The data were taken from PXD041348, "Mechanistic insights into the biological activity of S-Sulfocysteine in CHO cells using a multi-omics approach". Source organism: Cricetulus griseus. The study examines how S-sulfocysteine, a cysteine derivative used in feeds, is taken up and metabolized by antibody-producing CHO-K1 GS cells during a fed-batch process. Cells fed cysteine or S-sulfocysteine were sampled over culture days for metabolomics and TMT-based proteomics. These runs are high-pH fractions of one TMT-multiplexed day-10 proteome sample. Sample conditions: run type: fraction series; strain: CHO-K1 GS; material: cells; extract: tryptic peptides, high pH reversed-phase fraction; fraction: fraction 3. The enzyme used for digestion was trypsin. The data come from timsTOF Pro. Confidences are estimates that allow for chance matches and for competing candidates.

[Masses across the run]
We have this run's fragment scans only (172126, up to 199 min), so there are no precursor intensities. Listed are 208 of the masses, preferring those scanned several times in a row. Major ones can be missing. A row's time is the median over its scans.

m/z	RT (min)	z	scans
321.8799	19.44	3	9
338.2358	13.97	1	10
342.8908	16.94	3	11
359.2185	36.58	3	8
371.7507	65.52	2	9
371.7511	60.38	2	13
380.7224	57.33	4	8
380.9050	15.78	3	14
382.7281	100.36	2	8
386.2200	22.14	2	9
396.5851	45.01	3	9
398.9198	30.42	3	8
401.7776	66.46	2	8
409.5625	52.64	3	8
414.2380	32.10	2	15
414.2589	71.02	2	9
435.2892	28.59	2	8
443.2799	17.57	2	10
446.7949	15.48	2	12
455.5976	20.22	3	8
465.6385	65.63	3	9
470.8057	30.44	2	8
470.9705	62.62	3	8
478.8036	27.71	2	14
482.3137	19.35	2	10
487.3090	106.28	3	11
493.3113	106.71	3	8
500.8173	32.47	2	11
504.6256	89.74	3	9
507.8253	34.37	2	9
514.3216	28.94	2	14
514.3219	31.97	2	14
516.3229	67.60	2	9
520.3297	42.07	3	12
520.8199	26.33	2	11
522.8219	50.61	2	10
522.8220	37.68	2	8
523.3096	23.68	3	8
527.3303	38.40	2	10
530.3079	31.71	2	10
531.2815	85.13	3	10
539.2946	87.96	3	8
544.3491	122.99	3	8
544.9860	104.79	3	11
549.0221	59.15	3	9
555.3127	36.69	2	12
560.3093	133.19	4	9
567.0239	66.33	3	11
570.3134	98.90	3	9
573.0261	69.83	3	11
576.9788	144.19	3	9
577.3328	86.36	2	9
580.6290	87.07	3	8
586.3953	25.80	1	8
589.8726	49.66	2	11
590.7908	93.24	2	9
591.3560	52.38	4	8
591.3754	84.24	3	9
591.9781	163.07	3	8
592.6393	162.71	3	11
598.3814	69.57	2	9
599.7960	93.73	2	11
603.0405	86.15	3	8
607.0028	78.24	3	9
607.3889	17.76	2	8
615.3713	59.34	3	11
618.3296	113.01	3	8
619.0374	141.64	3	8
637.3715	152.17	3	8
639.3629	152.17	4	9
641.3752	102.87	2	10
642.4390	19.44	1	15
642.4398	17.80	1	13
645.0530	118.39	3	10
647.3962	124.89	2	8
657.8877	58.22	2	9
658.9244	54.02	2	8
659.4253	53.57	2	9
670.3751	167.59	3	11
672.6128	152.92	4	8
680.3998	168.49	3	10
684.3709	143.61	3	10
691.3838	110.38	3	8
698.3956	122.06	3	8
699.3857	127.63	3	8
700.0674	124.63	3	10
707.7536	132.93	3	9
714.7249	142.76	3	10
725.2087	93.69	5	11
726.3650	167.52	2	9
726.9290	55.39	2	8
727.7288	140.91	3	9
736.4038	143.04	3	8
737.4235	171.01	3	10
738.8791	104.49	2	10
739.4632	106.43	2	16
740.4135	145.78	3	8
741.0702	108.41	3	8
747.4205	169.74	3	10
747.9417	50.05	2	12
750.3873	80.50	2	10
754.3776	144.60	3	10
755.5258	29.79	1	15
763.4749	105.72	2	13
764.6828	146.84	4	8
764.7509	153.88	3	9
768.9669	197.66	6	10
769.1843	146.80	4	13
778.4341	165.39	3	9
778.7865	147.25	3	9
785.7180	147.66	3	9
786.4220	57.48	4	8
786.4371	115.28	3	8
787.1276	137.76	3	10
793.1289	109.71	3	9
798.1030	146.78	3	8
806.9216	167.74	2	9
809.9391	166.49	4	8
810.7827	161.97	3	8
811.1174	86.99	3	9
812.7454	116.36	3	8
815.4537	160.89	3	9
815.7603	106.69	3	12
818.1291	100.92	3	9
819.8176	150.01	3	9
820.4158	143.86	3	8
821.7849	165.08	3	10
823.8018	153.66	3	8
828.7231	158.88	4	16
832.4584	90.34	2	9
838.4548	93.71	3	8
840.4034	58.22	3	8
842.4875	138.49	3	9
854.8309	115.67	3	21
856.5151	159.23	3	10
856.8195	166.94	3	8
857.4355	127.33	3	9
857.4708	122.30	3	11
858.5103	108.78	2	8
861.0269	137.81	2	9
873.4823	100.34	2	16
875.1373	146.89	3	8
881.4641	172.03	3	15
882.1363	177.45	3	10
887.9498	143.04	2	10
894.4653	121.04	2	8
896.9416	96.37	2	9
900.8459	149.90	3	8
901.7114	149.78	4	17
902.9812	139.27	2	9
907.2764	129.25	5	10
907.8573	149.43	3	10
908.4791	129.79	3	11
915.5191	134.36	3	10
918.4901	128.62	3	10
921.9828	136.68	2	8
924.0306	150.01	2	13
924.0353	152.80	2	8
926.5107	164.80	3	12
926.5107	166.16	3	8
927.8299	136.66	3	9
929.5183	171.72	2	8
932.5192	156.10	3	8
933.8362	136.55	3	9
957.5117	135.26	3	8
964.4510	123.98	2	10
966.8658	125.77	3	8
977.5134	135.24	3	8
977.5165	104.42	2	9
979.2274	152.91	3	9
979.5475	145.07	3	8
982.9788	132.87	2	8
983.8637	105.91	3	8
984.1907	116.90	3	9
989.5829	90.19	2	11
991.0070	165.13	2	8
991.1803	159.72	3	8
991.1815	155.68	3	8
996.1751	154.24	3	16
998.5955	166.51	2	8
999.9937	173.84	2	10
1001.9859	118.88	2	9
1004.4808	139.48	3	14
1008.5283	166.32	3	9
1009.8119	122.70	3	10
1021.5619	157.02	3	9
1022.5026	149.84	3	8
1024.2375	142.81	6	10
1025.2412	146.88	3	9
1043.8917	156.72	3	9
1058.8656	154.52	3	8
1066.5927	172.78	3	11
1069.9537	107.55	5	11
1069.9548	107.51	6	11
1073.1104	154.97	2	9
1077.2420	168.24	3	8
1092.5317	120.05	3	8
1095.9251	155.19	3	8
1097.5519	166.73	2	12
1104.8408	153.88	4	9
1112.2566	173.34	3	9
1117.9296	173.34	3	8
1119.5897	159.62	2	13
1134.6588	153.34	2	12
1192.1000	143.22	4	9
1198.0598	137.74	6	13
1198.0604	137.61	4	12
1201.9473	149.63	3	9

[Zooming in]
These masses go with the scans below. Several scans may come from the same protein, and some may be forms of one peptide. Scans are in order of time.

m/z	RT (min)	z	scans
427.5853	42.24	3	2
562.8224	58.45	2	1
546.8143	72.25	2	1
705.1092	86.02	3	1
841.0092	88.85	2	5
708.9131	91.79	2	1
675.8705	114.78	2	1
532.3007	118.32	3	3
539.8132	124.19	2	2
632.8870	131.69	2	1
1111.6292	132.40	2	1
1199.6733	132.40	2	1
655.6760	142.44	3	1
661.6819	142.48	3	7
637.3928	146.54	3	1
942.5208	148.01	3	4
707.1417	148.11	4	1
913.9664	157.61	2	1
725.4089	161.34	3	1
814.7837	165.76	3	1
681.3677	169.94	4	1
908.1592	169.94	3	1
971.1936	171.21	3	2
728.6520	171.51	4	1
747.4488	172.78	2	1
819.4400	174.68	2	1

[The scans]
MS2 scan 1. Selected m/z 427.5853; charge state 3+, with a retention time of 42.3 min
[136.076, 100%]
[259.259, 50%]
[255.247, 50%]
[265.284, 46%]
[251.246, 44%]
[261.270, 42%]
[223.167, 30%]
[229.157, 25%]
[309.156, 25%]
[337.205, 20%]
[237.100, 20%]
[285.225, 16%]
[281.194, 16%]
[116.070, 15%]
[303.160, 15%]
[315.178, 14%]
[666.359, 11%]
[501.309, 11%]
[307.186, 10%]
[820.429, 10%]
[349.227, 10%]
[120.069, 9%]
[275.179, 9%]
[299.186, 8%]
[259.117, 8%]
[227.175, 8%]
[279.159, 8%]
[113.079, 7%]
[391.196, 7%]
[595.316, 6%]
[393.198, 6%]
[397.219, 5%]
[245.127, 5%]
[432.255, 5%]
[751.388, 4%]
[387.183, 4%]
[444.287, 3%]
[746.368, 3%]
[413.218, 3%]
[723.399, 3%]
First choice: [+304.2071]-RGPAYGLSR
Probability: 0.80
Runners-up: something unlisted - 0.20
Protein: Transgelin (Tagln2, G3H7Z2), if the peptide is right
Peak labels:
mz,ion
136.076,immonium Y
245.127,y2-NH3
432.255,y4
501.309,b2-NH3
595.316,y5
666.359,y6
820.429,y8

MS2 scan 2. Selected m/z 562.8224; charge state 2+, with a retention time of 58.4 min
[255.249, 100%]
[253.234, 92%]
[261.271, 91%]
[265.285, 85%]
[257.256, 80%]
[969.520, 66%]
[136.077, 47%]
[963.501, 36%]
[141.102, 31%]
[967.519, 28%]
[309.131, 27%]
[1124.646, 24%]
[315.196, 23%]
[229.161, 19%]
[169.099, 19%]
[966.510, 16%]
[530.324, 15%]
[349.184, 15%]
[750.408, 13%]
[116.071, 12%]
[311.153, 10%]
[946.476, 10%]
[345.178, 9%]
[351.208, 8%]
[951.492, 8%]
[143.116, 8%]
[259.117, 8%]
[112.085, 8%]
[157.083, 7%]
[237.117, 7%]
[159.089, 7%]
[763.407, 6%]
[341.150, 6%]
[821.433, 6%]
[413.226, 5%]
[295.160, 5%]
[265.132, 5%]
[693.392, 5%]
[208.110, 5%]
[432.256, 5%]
First choice: [+304.2071]-GPAYGLSR
Probability: 0.90
Protein: Transgelin (Tagln2, G3H7Z2)
Peak labels:
mz,ion
112.085,immonium R-NH3
136.077,immonium Y
432.256,y4
530.324,b3
693.392,b4
750.408,b5
763.407,y7

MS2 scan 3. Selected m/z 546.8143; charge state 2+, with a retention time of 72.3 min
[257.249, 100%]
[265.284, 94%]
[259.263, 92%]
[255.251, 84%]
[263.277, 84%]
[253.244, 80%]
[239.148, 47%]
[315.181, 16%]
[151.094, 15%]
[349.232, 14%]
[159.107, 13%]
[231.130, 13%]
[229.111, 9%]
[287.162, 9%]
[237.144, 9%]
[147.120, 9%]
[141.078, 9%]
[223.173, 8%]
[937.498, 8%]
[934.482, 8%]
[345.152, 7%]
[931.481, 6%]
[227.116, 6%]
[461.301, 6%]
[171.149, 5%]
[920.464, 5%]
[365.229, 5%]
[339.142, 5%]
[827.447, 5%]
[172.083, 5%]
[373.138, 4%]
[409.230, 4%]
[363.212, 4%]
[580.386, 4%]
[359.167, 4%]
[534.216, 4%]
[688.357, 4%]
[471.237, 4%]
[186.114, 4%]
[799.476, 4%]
First choice: unidentified

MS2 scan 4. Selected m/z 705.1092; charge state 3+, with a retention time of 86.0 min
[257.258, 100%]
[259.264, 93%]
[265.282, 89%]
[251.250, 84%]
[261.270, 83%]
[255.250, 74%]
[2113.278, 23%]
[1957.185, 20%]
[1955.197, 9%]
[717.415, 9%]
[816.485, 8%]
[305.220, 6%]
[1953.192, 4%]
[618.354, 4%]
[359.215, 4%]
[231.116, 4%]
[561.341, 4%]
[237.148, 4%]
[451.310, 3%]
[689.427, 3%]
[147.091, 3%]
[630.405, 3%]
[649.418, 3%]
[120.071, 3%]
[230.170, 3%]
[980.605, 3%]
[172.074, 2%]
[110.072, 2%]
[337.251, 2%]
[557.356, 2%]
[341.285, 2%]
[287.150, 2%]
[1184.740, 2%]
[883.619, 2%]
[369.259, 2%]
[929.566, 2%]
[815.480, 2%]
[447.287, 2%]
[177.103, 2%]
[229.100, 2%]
First choice: [+304.2071]-AANGVVLATEK[+304.2071]K[+304.2071]
Probability: 0.90
Protein: Proteasome subunit alpha type-2 (Psma2, A0A8C2N0W5)
Peak labels:
mz,ion
447.287,b2
557.356,y4(2+)
618.354,b4
649.418,y6(2+)
689.427,a5
717.415,b5
816.485,b6
883.619,y2
929.566,b7
1184.740,y5

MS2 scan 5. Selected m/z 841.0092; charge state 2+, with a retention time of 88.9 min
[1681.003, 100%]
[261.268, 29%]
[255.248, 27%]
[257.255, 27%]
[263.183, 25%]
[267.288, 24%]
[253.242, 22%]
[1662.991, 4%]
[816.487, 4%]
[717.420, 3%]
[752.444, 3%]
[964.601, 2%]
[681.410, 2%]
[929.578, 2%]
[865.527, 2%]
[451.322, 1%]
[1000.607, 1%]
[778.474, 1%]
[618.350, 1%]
Compared with scan 4, this peptide measures about 432.30 Da lighter. The peaks in common include scan 4's b4, b5, b6 and b7. Shifted by that mass: that scan's y2 to 451.322 (y1 here), y5 to 752.444 (y4 here).
First choice: [+304.2071]-AANGVVLATEK[+304.2071]
Probability: 0.90
Protein: Proteasome subunit alpha type-2 (Psma2, A0A8C2N0W5)
Peak labels:
mz,ion
451.322,y1
618.350,b4
681.410,y3
717.420,b5
752.444,y4
816.487,b6
865.527,y5
929.578,b7
964.601,y6
1000.607,b8
1681.003,p

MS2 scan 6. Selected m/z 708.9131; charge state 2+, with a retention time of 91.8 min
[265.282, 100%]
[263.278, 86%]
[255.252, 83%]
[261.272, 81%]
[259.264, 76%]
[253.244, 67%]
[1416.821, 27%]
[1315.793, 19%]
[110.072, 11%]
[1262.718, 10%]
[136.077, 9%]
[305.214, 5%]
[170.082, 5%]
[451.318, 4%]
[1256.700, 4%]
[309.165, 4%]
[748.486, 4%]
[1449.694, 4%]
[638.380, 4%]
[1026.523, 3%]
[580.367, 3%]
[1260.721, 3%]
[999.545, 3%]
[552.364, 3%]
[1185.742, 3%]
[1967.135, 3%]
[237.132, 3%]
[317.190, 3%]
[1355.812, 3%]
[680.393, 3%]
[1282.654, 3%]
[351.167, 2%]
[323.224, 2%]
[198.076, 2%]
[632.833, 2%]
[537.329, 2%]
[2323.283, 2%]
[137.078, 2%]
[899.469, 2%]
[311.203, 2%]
First choice: not identified

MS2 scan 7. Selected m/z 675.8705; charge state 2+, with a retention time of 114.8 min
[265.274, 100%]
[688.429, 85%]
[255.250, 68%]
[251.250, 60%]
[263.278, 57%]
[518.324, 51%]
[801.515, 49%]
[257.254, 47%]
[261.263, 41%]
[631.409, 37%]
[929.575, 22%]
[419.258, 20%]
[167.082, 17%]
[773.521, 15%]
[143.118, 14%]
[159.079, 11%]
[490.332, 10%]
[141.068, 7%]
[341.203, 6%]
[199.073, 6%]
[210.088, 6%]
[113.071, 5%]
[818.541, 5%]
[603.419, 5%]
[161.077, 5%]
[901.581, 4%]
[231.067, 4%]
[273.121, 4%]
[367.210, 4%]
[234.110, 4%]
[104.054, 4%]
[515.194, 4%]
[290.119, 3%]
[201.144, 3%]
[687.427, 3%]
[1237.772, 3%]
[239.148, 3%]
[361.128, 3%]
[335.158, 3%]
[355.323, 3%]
First choice: [+304.2071]-NVIGLQMGTN
Probability: 0.99
Protein: Transgelin (Tagln2, G3H7Z2)
Peak labels:
mz,ion
104.054,immonium M
234.110,y2
273.121,y3-H2O
290.119,internal-MGT
419.258,b1
490.332,a2
518.324,b2
603.419,a3
631.409,b3
688.429,b4
773.521,a5
801.515,b5
901.581,a6
929.575,b6

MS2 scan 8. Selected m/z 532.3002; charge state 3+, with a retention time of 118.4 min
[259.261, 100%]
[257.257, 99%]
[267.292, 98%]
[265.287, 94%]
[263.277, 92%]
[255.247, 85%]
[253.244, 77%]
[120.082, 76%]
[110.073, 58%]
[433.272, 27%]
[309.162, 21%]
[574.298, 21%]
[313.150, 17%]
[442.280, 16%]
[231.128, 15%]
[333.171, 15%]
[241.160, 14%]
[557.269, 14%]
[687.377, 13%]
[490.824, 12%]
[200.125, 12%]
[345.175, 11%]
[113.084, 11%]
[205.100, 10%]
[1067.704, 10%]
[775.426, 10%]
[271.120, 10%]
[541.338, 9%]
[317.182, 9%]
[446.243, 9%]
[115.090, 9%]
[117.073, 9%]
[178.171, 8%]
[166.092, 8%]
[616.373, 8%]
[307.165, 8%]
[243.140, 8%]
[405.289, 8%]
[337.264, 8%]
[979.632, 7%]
First choice: [+304.2071]-QISQFLQAAER
Probability: 0.75
Runners-up: something unlisted - 0.25
Protein: Transgelin (Tagln2, G3H7Z2), if the peptide is right
Peak labels:
mz,ion
120.082,immonium F
433.272,b1
446.243,y4
557.269,y5-NH3
574.298,y5
616.373,b3-NH3
687.377,y6

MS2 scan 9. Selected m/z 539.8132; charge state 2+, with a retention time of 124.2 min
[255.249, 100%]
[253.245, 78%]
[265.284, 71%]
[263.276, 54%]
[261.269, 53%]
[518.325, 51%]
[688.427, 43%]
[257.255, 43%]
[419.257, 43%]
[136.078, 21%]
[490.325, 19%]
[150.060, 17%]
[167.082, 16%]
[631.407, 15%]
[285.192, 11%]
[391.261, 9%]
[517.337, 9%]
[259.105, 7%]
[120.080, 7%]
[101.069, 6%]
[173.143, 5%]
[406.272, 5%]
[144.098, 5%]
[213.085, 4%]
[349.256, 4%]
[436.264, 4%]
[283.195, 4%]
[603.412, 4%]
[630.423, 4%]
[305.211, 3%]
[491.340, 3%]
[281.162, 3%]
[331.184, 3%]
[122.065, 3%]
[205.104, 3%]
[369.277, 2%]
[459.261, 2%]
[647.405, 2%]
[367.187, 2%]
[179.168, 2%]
Compared with scan 7, this peptide measures about 272.11 Da lighter. Recurring here: that scan's b1, b2, b3 and b4.
First choice: [+304.2071]-NVIGLQM
Probability: 0.95
Protein: Transgelin (Tagln2, G3H7Z2)
Peak labels:
mz,ion
150.060,y1
391.261,a1
419.257,b1
490.325,a2
518.325,b2
603.412,a3
631.407,b3
688.427,b4

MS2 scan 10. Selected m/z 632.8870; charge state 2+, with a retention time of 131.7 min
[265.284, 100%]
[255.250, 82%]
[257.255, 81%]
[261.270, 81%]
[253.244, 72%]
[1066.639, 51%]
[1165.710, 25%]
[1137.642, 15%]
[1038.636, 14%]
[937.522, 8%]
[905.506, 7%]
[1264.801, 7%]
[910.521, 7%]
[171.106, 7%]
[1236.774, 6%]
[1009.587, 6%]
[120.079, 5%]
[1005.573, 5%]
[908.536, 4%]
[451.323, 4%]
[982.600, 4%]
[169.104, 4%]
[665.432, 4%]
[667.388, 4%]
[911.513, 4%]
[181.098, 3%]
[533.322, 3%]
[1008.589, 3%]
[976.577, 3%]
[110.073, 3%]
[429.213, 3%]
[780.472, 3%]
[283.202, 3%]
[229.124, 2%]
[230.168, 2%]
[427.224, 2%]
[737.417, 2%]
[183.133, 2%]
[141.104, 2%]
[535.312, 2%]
First choice: no reliable match

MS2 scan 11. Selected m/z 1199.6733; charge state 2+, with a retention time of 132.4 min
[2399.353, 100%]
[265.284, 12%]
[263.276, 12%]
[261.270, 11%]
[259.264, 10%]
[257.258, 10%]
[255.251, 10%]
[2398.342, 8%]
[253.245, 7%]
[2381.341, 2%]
First choice: unidentified

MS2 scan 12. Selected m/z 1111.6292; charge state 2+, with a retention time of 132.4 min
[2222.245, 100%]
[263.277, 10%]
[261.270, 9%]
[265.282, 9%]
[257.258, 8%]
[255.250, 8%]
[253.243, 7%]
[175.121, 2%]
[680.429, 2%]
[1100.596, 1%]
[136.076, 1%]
First choice: [+304.2071]-YLVYQEPIPTAQLVQR
Probability: 0.60
Runners-up: something unlisted - 0.40
Protein: Proteasome subunit alpha type-2 (Psma2, A0A8C2N0W5), if the peptide is right
Peak labels:
mz,ion
136.076,immonium Y
175.121,y1
680.429,b3
1100.596,b6
2222.245,p

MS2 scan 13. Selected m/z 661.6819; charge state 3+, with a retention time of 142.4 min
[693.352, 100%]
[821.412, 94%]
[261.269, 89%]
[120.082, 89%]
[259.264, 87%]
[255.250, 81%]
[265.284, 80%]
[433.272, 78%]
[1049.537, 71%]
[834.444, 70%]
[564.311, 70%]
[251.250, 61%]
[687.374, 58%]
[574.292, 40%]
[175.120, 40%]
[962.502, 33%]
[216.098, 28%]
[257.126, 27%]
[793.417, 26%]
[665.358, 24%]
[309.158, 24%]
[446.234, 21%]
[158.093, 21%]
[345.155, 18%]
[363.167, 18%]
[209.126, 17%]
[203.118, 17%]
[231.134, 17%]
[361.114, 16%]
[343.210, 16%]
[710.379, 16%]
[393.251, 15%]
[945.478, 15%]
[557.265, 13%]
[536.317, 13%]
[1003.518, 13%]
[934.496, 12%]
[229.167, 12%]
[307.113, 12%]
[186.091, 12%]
First choice: [+304.2071]-QMEQISQFLQAAER
Probability: 0.99
Protein: Transgelin (Tagln2, G3H7Z2)
Peak labels:
mz,ion
120.082,immonium F
158.093,y1-NH3
175.120,y1
216.098,internal-SQ
345.155,internal-SQF-H2O
363.167,internal-SQF
433.272,b1
446.234,y4
536.317,a2
557.265,y5-NH3
564.311,b2
574.292,y5
665.358,a3
687.374,y6
693.352,b3
793.417,a4
821.412,b4
834.444,y7
934.496,b5
945.478,y8-NH3
962.502,y8
1003.518,b6-H2O
1049.537,y9

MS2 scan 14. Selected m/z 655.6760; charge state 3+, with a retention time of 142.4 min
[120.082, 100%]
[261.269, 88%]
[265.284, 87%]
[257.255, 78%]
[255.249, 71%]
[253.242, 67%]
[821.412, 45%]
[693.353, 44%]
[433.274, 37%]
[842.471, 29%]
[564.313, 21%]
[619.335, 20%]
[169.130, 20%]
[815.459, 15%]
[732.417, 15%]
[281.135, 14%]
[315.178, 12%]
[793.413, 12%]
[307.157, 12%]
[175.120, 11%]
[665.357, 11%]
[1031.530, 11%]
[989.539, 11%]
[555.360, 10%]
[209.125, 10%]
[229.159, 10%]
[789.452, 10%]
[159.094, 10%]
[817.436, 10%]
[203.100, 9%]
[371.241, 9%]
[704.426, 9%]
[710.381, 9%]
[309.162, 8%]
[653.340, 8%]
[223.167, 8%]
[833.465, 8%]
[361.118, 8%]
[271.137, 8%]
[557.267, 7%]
First choice: [+304.2071]-QMEQIS[-18.0106]QFLQAAER
Probability: 0.35
Runners-up: something unlisted - 0.65
Protein: Transgelin (Tagln2, G3H7Z2), if the peptide is right
Peak labels:
mz,ion
120.082,immonium F
175.120,y1
433.274,b1
557.267,y5-NH3
564.313,b2
665.357,a3
693.353,b3
817.436,y7-NH3
821.412,b4
1031.530,y9

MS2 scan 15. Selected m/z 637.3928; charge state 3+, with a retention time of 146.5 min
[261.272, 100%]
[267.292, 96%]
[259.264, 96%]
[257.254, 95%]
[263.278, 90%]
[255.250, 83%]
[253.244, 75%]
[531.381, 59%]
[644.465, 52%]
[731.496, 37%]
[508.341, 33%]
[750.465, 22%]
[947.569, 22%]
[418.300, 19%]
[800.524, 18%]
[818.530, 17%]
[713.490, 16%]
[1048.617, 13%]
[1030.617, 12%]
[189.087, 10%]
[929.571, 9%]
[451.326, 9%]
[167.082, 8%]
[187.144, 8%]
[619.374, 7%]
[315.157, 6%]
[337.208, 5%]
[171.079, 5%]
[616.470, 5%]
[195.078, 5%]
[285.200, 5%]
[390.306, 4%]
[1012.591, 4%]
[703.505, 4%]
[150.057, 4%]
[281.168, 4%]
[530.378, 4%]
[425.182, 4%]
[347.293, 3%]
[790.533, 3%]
First choice: not identified
Several fragments fit a peptide of similar m/z: [+304.2071]-LLLSSETLIEGK[+304.2071] (3+), giving y2 508.341, b2 531.381, b3 644.465, b4 731.496, y4 750.465, b5 818.530, b6 947.569, b7 1048.617

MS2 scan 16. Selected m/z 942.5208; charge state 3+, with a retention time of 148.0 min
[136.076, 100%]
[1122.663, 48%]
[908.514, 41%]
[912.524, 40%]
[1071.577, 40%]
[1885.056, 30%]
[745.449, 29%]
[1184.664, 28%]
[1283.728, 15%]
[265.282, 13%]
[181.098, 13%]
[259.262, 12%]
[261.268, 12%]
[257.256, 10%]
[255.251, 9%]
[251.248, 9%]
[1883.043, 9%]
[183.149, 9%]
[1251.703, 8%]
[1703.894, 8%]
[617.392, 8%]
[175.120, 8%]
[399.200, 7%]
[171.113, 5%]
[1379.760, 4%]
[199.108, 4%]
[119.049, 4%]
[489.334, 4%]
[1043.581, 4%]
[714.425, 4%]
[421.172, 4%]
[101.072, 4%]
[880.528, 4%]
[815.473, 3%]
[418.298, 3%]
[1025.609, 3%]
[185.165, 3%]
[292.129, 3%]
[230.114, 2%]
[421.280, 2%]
First choice: [+304.2071]-LAQQYYLVYQEPIPTAQLVQR
Probability: 0.99
Protein: Proteasome subunit alpha type-2 (Psma2, A0A8C2N0W5)
Peak labels:
mz,ion
101.072,immonium Q
136.076,immonium Y
171.113,internal-PT-CO
175.120,y1
181.098,internal-PT-H2O
199.108,internal-PT
292.129,internal-QY
418.298,b1
421.172,internal-YQE
489.334,b2
617.392,b3
714.425,y6
745.449,b4
815.473,y7
908.514,b5
912.524,y8
1025.609,y9
1043.581,a6
1071.577,b6
1122.663,y10
1184.664,b7
1251.703,y11
1283.728,b8
1379.760,y12
1703.894,b11

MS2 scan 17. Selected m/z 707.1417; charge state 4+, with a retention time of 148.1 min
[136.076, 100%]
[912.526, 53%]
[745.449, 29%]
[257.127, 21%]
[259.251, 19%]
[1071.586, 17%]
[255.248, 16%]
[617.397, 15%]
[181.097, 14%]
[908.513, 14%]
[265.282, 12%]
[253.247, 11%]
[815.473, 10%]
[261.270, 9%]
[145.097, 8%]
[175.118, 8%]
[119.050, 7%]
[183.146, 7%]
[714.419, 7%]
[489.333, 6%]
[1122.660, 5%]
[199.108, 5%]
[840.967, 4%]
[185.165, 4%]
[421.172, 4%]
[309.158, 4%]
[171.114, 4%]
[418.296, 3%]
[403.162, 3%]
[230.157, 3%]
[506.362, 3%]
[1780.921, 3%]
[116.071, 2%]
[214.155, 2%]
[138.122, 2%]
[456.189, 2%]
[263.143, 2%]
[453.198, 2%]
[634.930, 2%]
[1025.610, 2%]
Same neutral mass as scan 16, in a different charge state and at about the same time. Shared peaks include scan 16's b5, b6, y1, y6, y7, y8, y9 and y10.
First choice: [+304.2071]-LAQQYYLVYQEPIPTAQLVQR
Probability: 0.99
Protein: Proteasome subunit alpha type-2 (Psma2, A0A8C2N0W5)
Peak labels:
mz,ion
136.076,immonium Y
171.114,internal-PT-CO
175.118,y1
181.097,internal-PT-H2O
199.108,internal-PT
403.162,internal-YQE-H2O
418.296,b1
421.172,internal-YQE
489.333,b2
617.397,b3
714.419,y6
745.449,b4
815.473,y7
908.513,b5
912.526,y8
1025.610,y9
1071.586,b6
1122.660,y10

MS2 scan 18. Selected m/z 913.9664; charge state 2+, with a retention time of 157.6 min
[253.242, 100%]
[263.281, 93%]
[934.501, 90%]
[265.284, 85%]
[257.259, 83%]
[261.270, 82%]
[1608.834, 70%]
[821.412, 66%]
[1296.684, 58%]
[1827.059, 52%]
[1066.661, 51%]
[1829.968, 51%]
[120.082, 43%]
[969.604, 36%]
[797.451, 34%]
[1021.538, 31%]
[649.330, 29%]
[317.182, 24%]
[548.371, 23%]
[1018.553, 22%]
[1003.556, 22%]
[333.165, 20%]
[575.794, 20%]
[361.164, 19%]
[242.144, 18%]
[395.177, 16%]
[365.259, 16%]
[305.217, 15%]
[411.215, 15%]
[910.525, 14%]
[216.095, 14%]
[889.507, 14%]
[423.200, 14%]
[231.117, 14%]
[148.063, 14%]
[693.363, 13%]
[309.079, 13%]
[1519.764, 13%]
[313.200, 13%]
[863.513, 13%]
Relative to scan 13, the neutral mass is about 156.11 Da lighter. Shared peaks include scan 13's b3, b4 and b5.
First choice: [+304.2071]-QMEQISQFLQAAE
Probability: 0.99
Protein: Transgelin (Tagln2, G3H7Z2)
Peak labels:
mz,ion
120.082,immonium F
148.063,y1
305.217,tag ion
693.363,b3
821.412,b4
934.501,b5
1021.538,b6
1519.764,b10-H2O
1608.834,b11

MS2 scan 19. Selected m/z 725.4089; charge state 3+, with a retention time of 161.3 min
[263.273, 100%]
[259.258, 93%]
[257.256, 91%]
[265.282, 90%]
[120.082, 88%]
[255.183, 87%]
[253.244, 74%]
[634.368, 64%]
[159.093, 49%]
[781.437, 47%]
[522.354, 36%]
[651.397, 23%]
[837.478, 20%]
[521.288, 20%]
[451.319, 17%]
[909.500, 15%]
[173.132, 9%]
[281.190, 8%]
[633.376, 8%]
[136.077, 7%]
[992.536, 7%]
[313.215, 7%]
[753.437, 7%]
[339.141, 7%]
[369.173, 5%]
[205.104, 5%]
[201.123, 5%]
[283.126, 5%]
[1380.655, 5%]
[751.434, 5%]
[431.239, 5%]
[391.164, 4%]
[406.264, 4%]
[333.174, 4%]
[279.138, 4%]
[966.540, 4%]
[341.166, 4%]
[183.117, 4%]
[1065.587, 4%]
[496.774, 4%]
First choice: [+304.2071]-TDIFQTVDLWEAK[+304.2071]
Probability: 0.90
Protein: Transgelin (Tagln2, G3H7Z2)
Peak labels:
mz,ion
120.082,immonium F
159.093,immonium W
406.264,b1
451.319,y1
521.288,b2
522.354,y2
634.368,b3
651.397,y3
781.437,b4
837.478,y4
909.500,b5
992.536,b6-H2O
1065.587,y6

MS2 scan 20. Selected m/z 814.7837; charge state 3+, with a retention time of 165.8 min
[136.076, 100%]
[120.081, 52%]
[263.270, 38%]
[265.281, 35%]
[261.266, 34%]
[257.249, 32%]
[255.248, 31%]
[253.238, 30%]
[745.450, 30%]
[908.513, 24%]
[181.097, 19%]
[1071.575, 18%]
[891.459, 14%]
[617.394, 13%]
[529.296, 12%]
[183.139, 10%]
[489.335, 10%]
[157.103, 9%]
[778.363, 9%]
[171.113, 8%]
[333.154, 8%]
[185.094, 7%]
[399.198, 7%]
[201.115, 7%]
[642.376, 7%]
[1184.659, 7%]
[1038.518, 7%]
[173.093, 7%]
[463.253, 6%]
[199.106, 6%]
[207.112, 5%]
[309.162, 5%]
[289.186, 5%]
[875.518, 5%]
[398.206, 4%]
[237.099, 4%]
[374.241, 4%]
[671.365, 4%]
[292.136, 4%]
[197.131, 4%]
Compared with scan 17, this peptide measures about 383.21 Da lighter. Shared peaks include scan 17's b2, b3, b4, b5 and b6.
First choice: [+304.2071]-LAQQYYLVYQEPIPTAQL
Probability: 0.90
Protein: Proteasome subunit alpha type-2 (Psma2, A0A8C2N0W5)
Peak labels:
mz,ion
136.076,immonium Y
489.335,b2
529.296,y5
617.394,b3
642.376,y6
745.450,b4
908.513,b5
1071.575,b6
1184.659,b7

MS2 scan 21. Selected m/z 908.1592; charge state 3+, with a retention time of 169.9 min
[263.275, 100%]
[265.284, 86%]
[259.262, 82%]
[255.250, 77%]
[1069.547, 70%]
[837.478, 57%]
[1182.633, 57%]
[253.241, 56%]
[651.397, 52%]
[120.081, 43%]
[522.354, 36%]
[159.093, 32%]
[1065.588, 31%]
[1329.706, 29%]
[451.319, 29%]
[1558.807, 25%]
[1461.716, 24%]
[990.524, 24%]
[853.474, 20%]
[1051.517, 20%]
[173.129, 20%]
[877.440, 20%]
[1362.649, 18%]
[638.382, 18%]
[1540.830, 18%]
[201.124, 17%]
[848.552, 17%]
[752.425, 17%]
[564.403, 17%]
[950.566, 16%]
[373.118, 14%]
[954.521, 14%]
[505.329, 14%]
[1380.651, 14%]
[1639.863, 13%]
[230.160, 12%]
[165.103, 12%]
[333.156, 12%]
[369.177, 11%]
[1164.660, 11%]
Relative to scan 19, the neutral mass is about 548.25 Da heavier. The peaks in common include scan 19's y1, y2, y3, y4 and y6. Shifted by that mass: scan 19's b1 to 954.521 (b6 here), b2 to 1069.547 (b7 here), b3 to 1182.633 (b8 here), b4 to 1329.706 (b9 here).
First choice: [+304.2071]-YGINTTDIFQTVDLWEAK[+304.2071]
Probability: 0.99
Protein: Transgelin (Tagln2, G3H7Z2)
Peak labels:
mz,ion
120.081,immonium F
159.093,immonium W
173.129,internal-TV-CO
201.124,internal-TV
451.319,y1
505.329,y2-NH3
522.354,y2
638.382,b3
651.397,y3
752.425,b4
837.478,y4
853.474,b5
950.566,y5
954.521,b6
1065.588,y6
1069.547,b7
1164.660,y7
1182.633,b8
1329.706,b9
1540.830,y10
1558.807,b11
1639.863,b12-H2O

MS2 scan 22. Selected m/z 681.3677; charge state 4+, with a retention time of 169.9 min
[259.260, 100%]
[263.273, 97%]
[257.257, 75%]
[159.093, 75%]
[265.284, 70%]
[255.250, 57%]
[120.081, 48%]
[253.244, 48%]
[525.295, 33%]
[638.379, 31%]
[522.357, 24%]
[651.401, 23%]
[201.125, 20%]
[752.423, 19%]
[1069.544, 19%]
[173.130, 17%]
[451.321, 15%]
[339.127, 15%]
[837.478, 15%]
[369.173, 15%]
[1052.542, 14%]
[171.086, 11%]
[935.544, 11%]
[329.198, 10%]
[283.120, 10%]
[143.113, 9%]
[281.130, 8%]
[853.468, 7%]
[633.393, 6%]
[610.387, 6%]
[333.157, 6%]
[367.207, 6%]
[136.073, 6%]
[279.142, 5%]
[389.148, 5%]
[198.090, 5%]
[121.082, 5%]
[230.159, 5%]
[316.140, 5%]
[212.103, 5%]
Same neutral mass as scan 21, in a different charge state and at about the same time. Recurring here: that scan's b3, b4, b5, b7, y1, y2, y3 and y4.
First choice: [+304.2071]-YGINTTDIFQTVDLWEAK[+304.2071]
Probability: 0.99
Protein: Transgelin (Tagln2, G3H7Z2)
Peak labels:
mz,ion
120.081,immonium F
136.073,immonium Y
159.093,immonium W
451.321,y1
522.357,y2
525.295,b2
610.387,a3
633.393,y3-H2O
638.379,b3
651.401,y3
752.423,b4
837.478,y4
853.468,b5
1069.544,b7

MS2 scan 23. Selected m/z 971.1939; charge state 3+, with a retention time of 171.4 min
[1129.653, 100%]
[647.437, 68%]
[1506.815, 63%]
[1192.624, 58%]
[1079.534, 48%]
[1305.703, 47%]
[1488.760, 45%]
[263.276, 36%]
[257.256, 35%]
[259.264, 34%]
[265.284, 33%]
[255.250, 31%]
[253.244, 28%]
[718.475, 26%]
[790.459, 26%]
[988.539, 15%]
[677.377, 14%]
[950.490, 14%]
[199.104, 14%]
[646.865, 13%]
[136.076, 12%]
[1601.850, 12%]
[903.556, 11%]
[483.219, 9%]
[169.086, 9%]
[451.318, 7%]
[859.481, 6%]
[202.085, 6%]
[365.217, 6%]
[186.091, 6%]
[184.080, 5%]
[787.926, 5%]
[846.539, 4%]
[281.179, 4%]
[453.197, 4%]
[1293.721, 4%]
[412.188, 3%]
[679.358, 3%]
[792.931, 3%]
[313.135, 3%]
First choice: [+304.2071]-DGTVLC[+57.0215]ELINSLYPEGQAPVK[+304.2071]
Probability: 0.99
Protein: Transgelin (Tagln2, G3H7Z2)
Peak labels:
mz,ion
136.076,immonium Y
451.318,y1
483.219,internal-PEGQA
646.865,y9(2+)
647.437,y3
677.377,b4
718.475,y4
790.459,b5
846.539,y5
903.556,y6
950.490,b6
1079.534,b7
1129.653,y8
1192.624,b8
1305.703,b9
1488.760,b11-H2O
1601.850,b12-H2O

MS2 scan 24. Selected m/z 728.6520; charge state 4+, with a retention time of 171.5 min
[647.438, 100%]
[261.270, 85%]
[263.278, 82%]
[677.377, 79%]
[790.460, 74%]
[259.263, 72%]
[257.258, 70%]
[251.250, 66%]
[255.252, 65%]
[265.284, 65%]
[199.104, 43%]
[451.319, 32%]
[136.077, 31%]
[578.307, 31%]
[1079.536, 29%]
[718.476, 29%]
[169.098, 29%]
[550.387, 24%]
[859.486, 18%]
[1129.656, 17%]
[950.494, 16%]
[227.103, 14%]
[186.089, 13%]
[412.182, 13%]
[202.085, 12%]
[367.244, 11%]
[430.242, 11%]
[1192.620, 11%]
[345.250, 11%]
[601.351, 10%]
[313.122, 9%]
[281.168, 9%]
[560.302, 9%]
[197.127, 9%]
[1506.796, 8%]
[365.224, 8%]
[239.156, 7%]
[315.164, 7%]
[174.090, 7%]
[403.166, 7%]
Same neutral mass as scan 23, in a different charge state and at about the same time. Shared peaks include scan 23's b5, b6, b7, b8, y1, y3, y4 and y8.
First choice: [+304.2071]-DGTVLC[+57.0215]ELINSLYPEGQAPVK[+304.2071]
Probability: 0.99
Protein: Transgelin (Tagln2, G3H7Z2)
Peak labels:
mz,ion
136.077,immonium Y
315.164,internal-INS
403.166,internal-LC[+57.0215]E
412.182,internal-PEGQ
451.319,y1
550.387,y2
560.302,b3-H2O
578.307,b3
647.438,y3
677.377,b4
718.476,y4
790.460,b5
950.494,b6
1079.536,b7
1129.656,y8
1192.620,b8

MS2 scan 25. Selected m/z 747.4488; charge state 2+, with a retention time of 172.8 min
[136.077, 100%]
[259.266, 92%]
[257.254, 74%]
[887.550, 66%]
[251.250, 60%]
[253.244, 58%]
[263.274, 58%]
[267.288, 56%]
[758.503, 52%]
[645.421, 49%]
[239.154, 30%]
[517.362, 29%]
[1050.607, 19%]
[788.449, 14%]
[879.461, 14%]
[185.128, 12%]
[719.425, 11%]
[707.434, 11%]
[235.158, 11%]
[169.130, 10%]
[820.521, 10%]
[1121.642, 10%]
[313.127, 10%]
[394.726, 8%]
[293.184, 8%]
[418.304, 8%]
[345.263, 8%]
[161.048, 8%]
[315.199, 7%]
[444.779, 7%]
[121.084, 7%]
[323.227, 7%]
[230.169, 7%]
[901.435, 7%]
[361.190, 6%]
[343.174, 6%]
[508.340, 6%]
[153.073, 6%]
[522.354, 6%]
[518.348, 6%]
First choice: [+304.2071]-LVQIEYALAAV
Probability: 0.99
Protein: Proteasome subunit alpha type-2 (Psma2, A0A8C2N0W5)
Peak labels:
mz,ion
136.077,immonium Y
517.362,b2
645.421,b3
758.503,b4
887.550,b5
1050.607,b6
1121.642,b7

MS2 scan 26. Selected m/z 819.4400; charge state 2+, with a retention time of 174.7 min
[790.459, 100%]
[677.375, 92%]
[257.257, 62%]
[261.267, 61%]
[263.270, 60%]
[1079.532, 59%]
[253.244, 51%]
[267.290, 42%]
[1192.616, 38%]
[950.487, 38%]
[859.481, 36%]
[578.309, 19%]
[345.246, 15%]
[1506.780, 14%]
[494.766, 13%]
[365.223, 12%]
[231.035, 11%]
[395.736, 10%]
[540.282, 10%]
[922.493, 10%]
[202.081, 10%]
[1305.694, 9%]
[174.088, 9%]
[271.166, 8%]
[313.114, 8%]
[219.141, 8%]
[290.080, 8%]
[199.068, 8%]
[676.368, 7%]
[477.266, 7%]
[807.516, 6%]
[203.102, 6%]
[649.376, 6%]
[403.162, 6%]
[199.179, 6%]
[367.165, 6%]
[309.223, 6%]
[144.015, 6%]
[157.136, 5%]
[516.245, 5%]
Against scan 23, this peptide measures about 1273.69 Da lighter. Shared peaks include that scan's b4, b5, b6, b7, b8 and b9.
First choice: [+304.2071]-DGTVLC[+57.0215]ELINSL
Probability: 0.99
Protein: Transgelin (Tagln2, G3H7Z2)
Peak labels:
mz,ion
174.088,internal-NS-CO
202.081,internal-NS
290.080,internal-C[+57.0215]E
403.162,internal-LC[+57.0215]E
477.266,b2
516.245,internal-LC[+57.0215]EL
578.309,b3
677.375,b4
790.459,b5
922.493,a6
950.487,b6
1079.532,b7
1192.616,b8
1305.694,b9
1506.780,b11

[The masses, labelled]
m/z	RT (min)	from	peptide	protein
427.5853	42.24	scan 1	[+304.2071]-RGPAYGLSR (uncertain)	Tagln2, if the peptide is right
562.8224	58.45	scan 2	[+304.2071]-GPAYGLSR	Tagln2
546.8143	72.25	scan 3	not assigned	-
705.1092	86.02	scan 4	[+304.2071]-AANGVVLATEK[+304.2071]K[+304.2071]	Psma2
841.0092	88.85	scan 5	[+304.2071]-AANGVVLATEK[+304.2071]	Psma2
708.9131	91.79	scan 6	not assigned	-
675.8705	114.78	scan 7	[+304.2071]-NVIGLQMGTN	Tagln2
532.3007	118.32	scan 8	[+304.2071]-QISQFLQAAER (uncertain)	Tagln2, if the peptide is right
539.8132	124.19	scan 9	[+304.2071]-NVIGLQM	Tagln2
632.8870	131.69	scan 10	not assigned	-
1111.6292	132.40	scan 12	[+304.2071]-YLVYQEPIPTAQLVQR (uncertain)	Psma2, if the peptide is right
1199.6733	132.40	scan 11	not assigned	-
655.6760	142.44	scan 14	[+304.2071]-QMEQIS[-18.0106]QFLQAAER (only a guess)	Tagln2, if the peptide is right
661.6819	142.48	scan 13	[+304.2071]-QMEQISQFLQAAER	Tagln2
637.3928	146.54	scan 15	not assigned	-
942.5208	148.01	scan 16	[+304.2071]-LAQQYYLVYQEPIPTAQLVQR	Psma2
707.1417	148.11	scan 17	[+304.2071]-LAQQYYLVYQEPIPTAQLVQR	Psma2
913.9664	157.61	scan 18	[+304.2071]-QMEQISQFLQAAE	Tagln2
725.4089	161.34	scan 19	[+304.2071]-TDIFQTVDLWEAK[+304.2071]	Tagln2
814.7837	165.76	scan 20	[+304.2071]-LAQQYYLVYQEPIPTAQL	Psma2
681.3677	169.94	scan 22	[+304.2071]-YGINTTDIFQTVDLWEAK[+304.2071]	Tagln2
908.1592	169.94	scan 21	[+304.2071]-YGINTTDIFQTVDLWEAK[+304.2071]	Tagln2
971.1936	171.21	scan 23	[+304.2071]-DGTVLC[+57.0215]ELINSLYPEGQAPVK[+304.2071]	Tagln2
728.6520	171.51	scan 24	[+304.2071]-DGTVLC[+57.0215]ELINSLYPEGQAPVK[+304.2071]	Tagln2
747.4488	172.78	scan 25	[+304.2071]-LVQIEYALAAV	Psma2
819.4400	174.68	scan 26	[+304.2071]-DGTVLC[+57.0215]ELINSL	Tagln2

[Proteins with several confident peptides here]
- Scans 2, 7, 9, 13, 18, 19, 21, 22, 23, 24 and 26: 9 peptides of Transgelin (Tagln2, G3H7Z2). These scans cover residues 5-12, 58-78, 89-120 and 172-181 of its 199 residues. Scans 1, 8 and 14 may belong here too.
- Scans 4, 5, 16, 17, 20 and 25: 5 peptides of Proteasome subunit alpha type-2 (Psma2, A0A8C2N0W5). These scans cover residues 36-46, 57-68 and 110-130 of its 251 residues. Scan 12 may belong here too.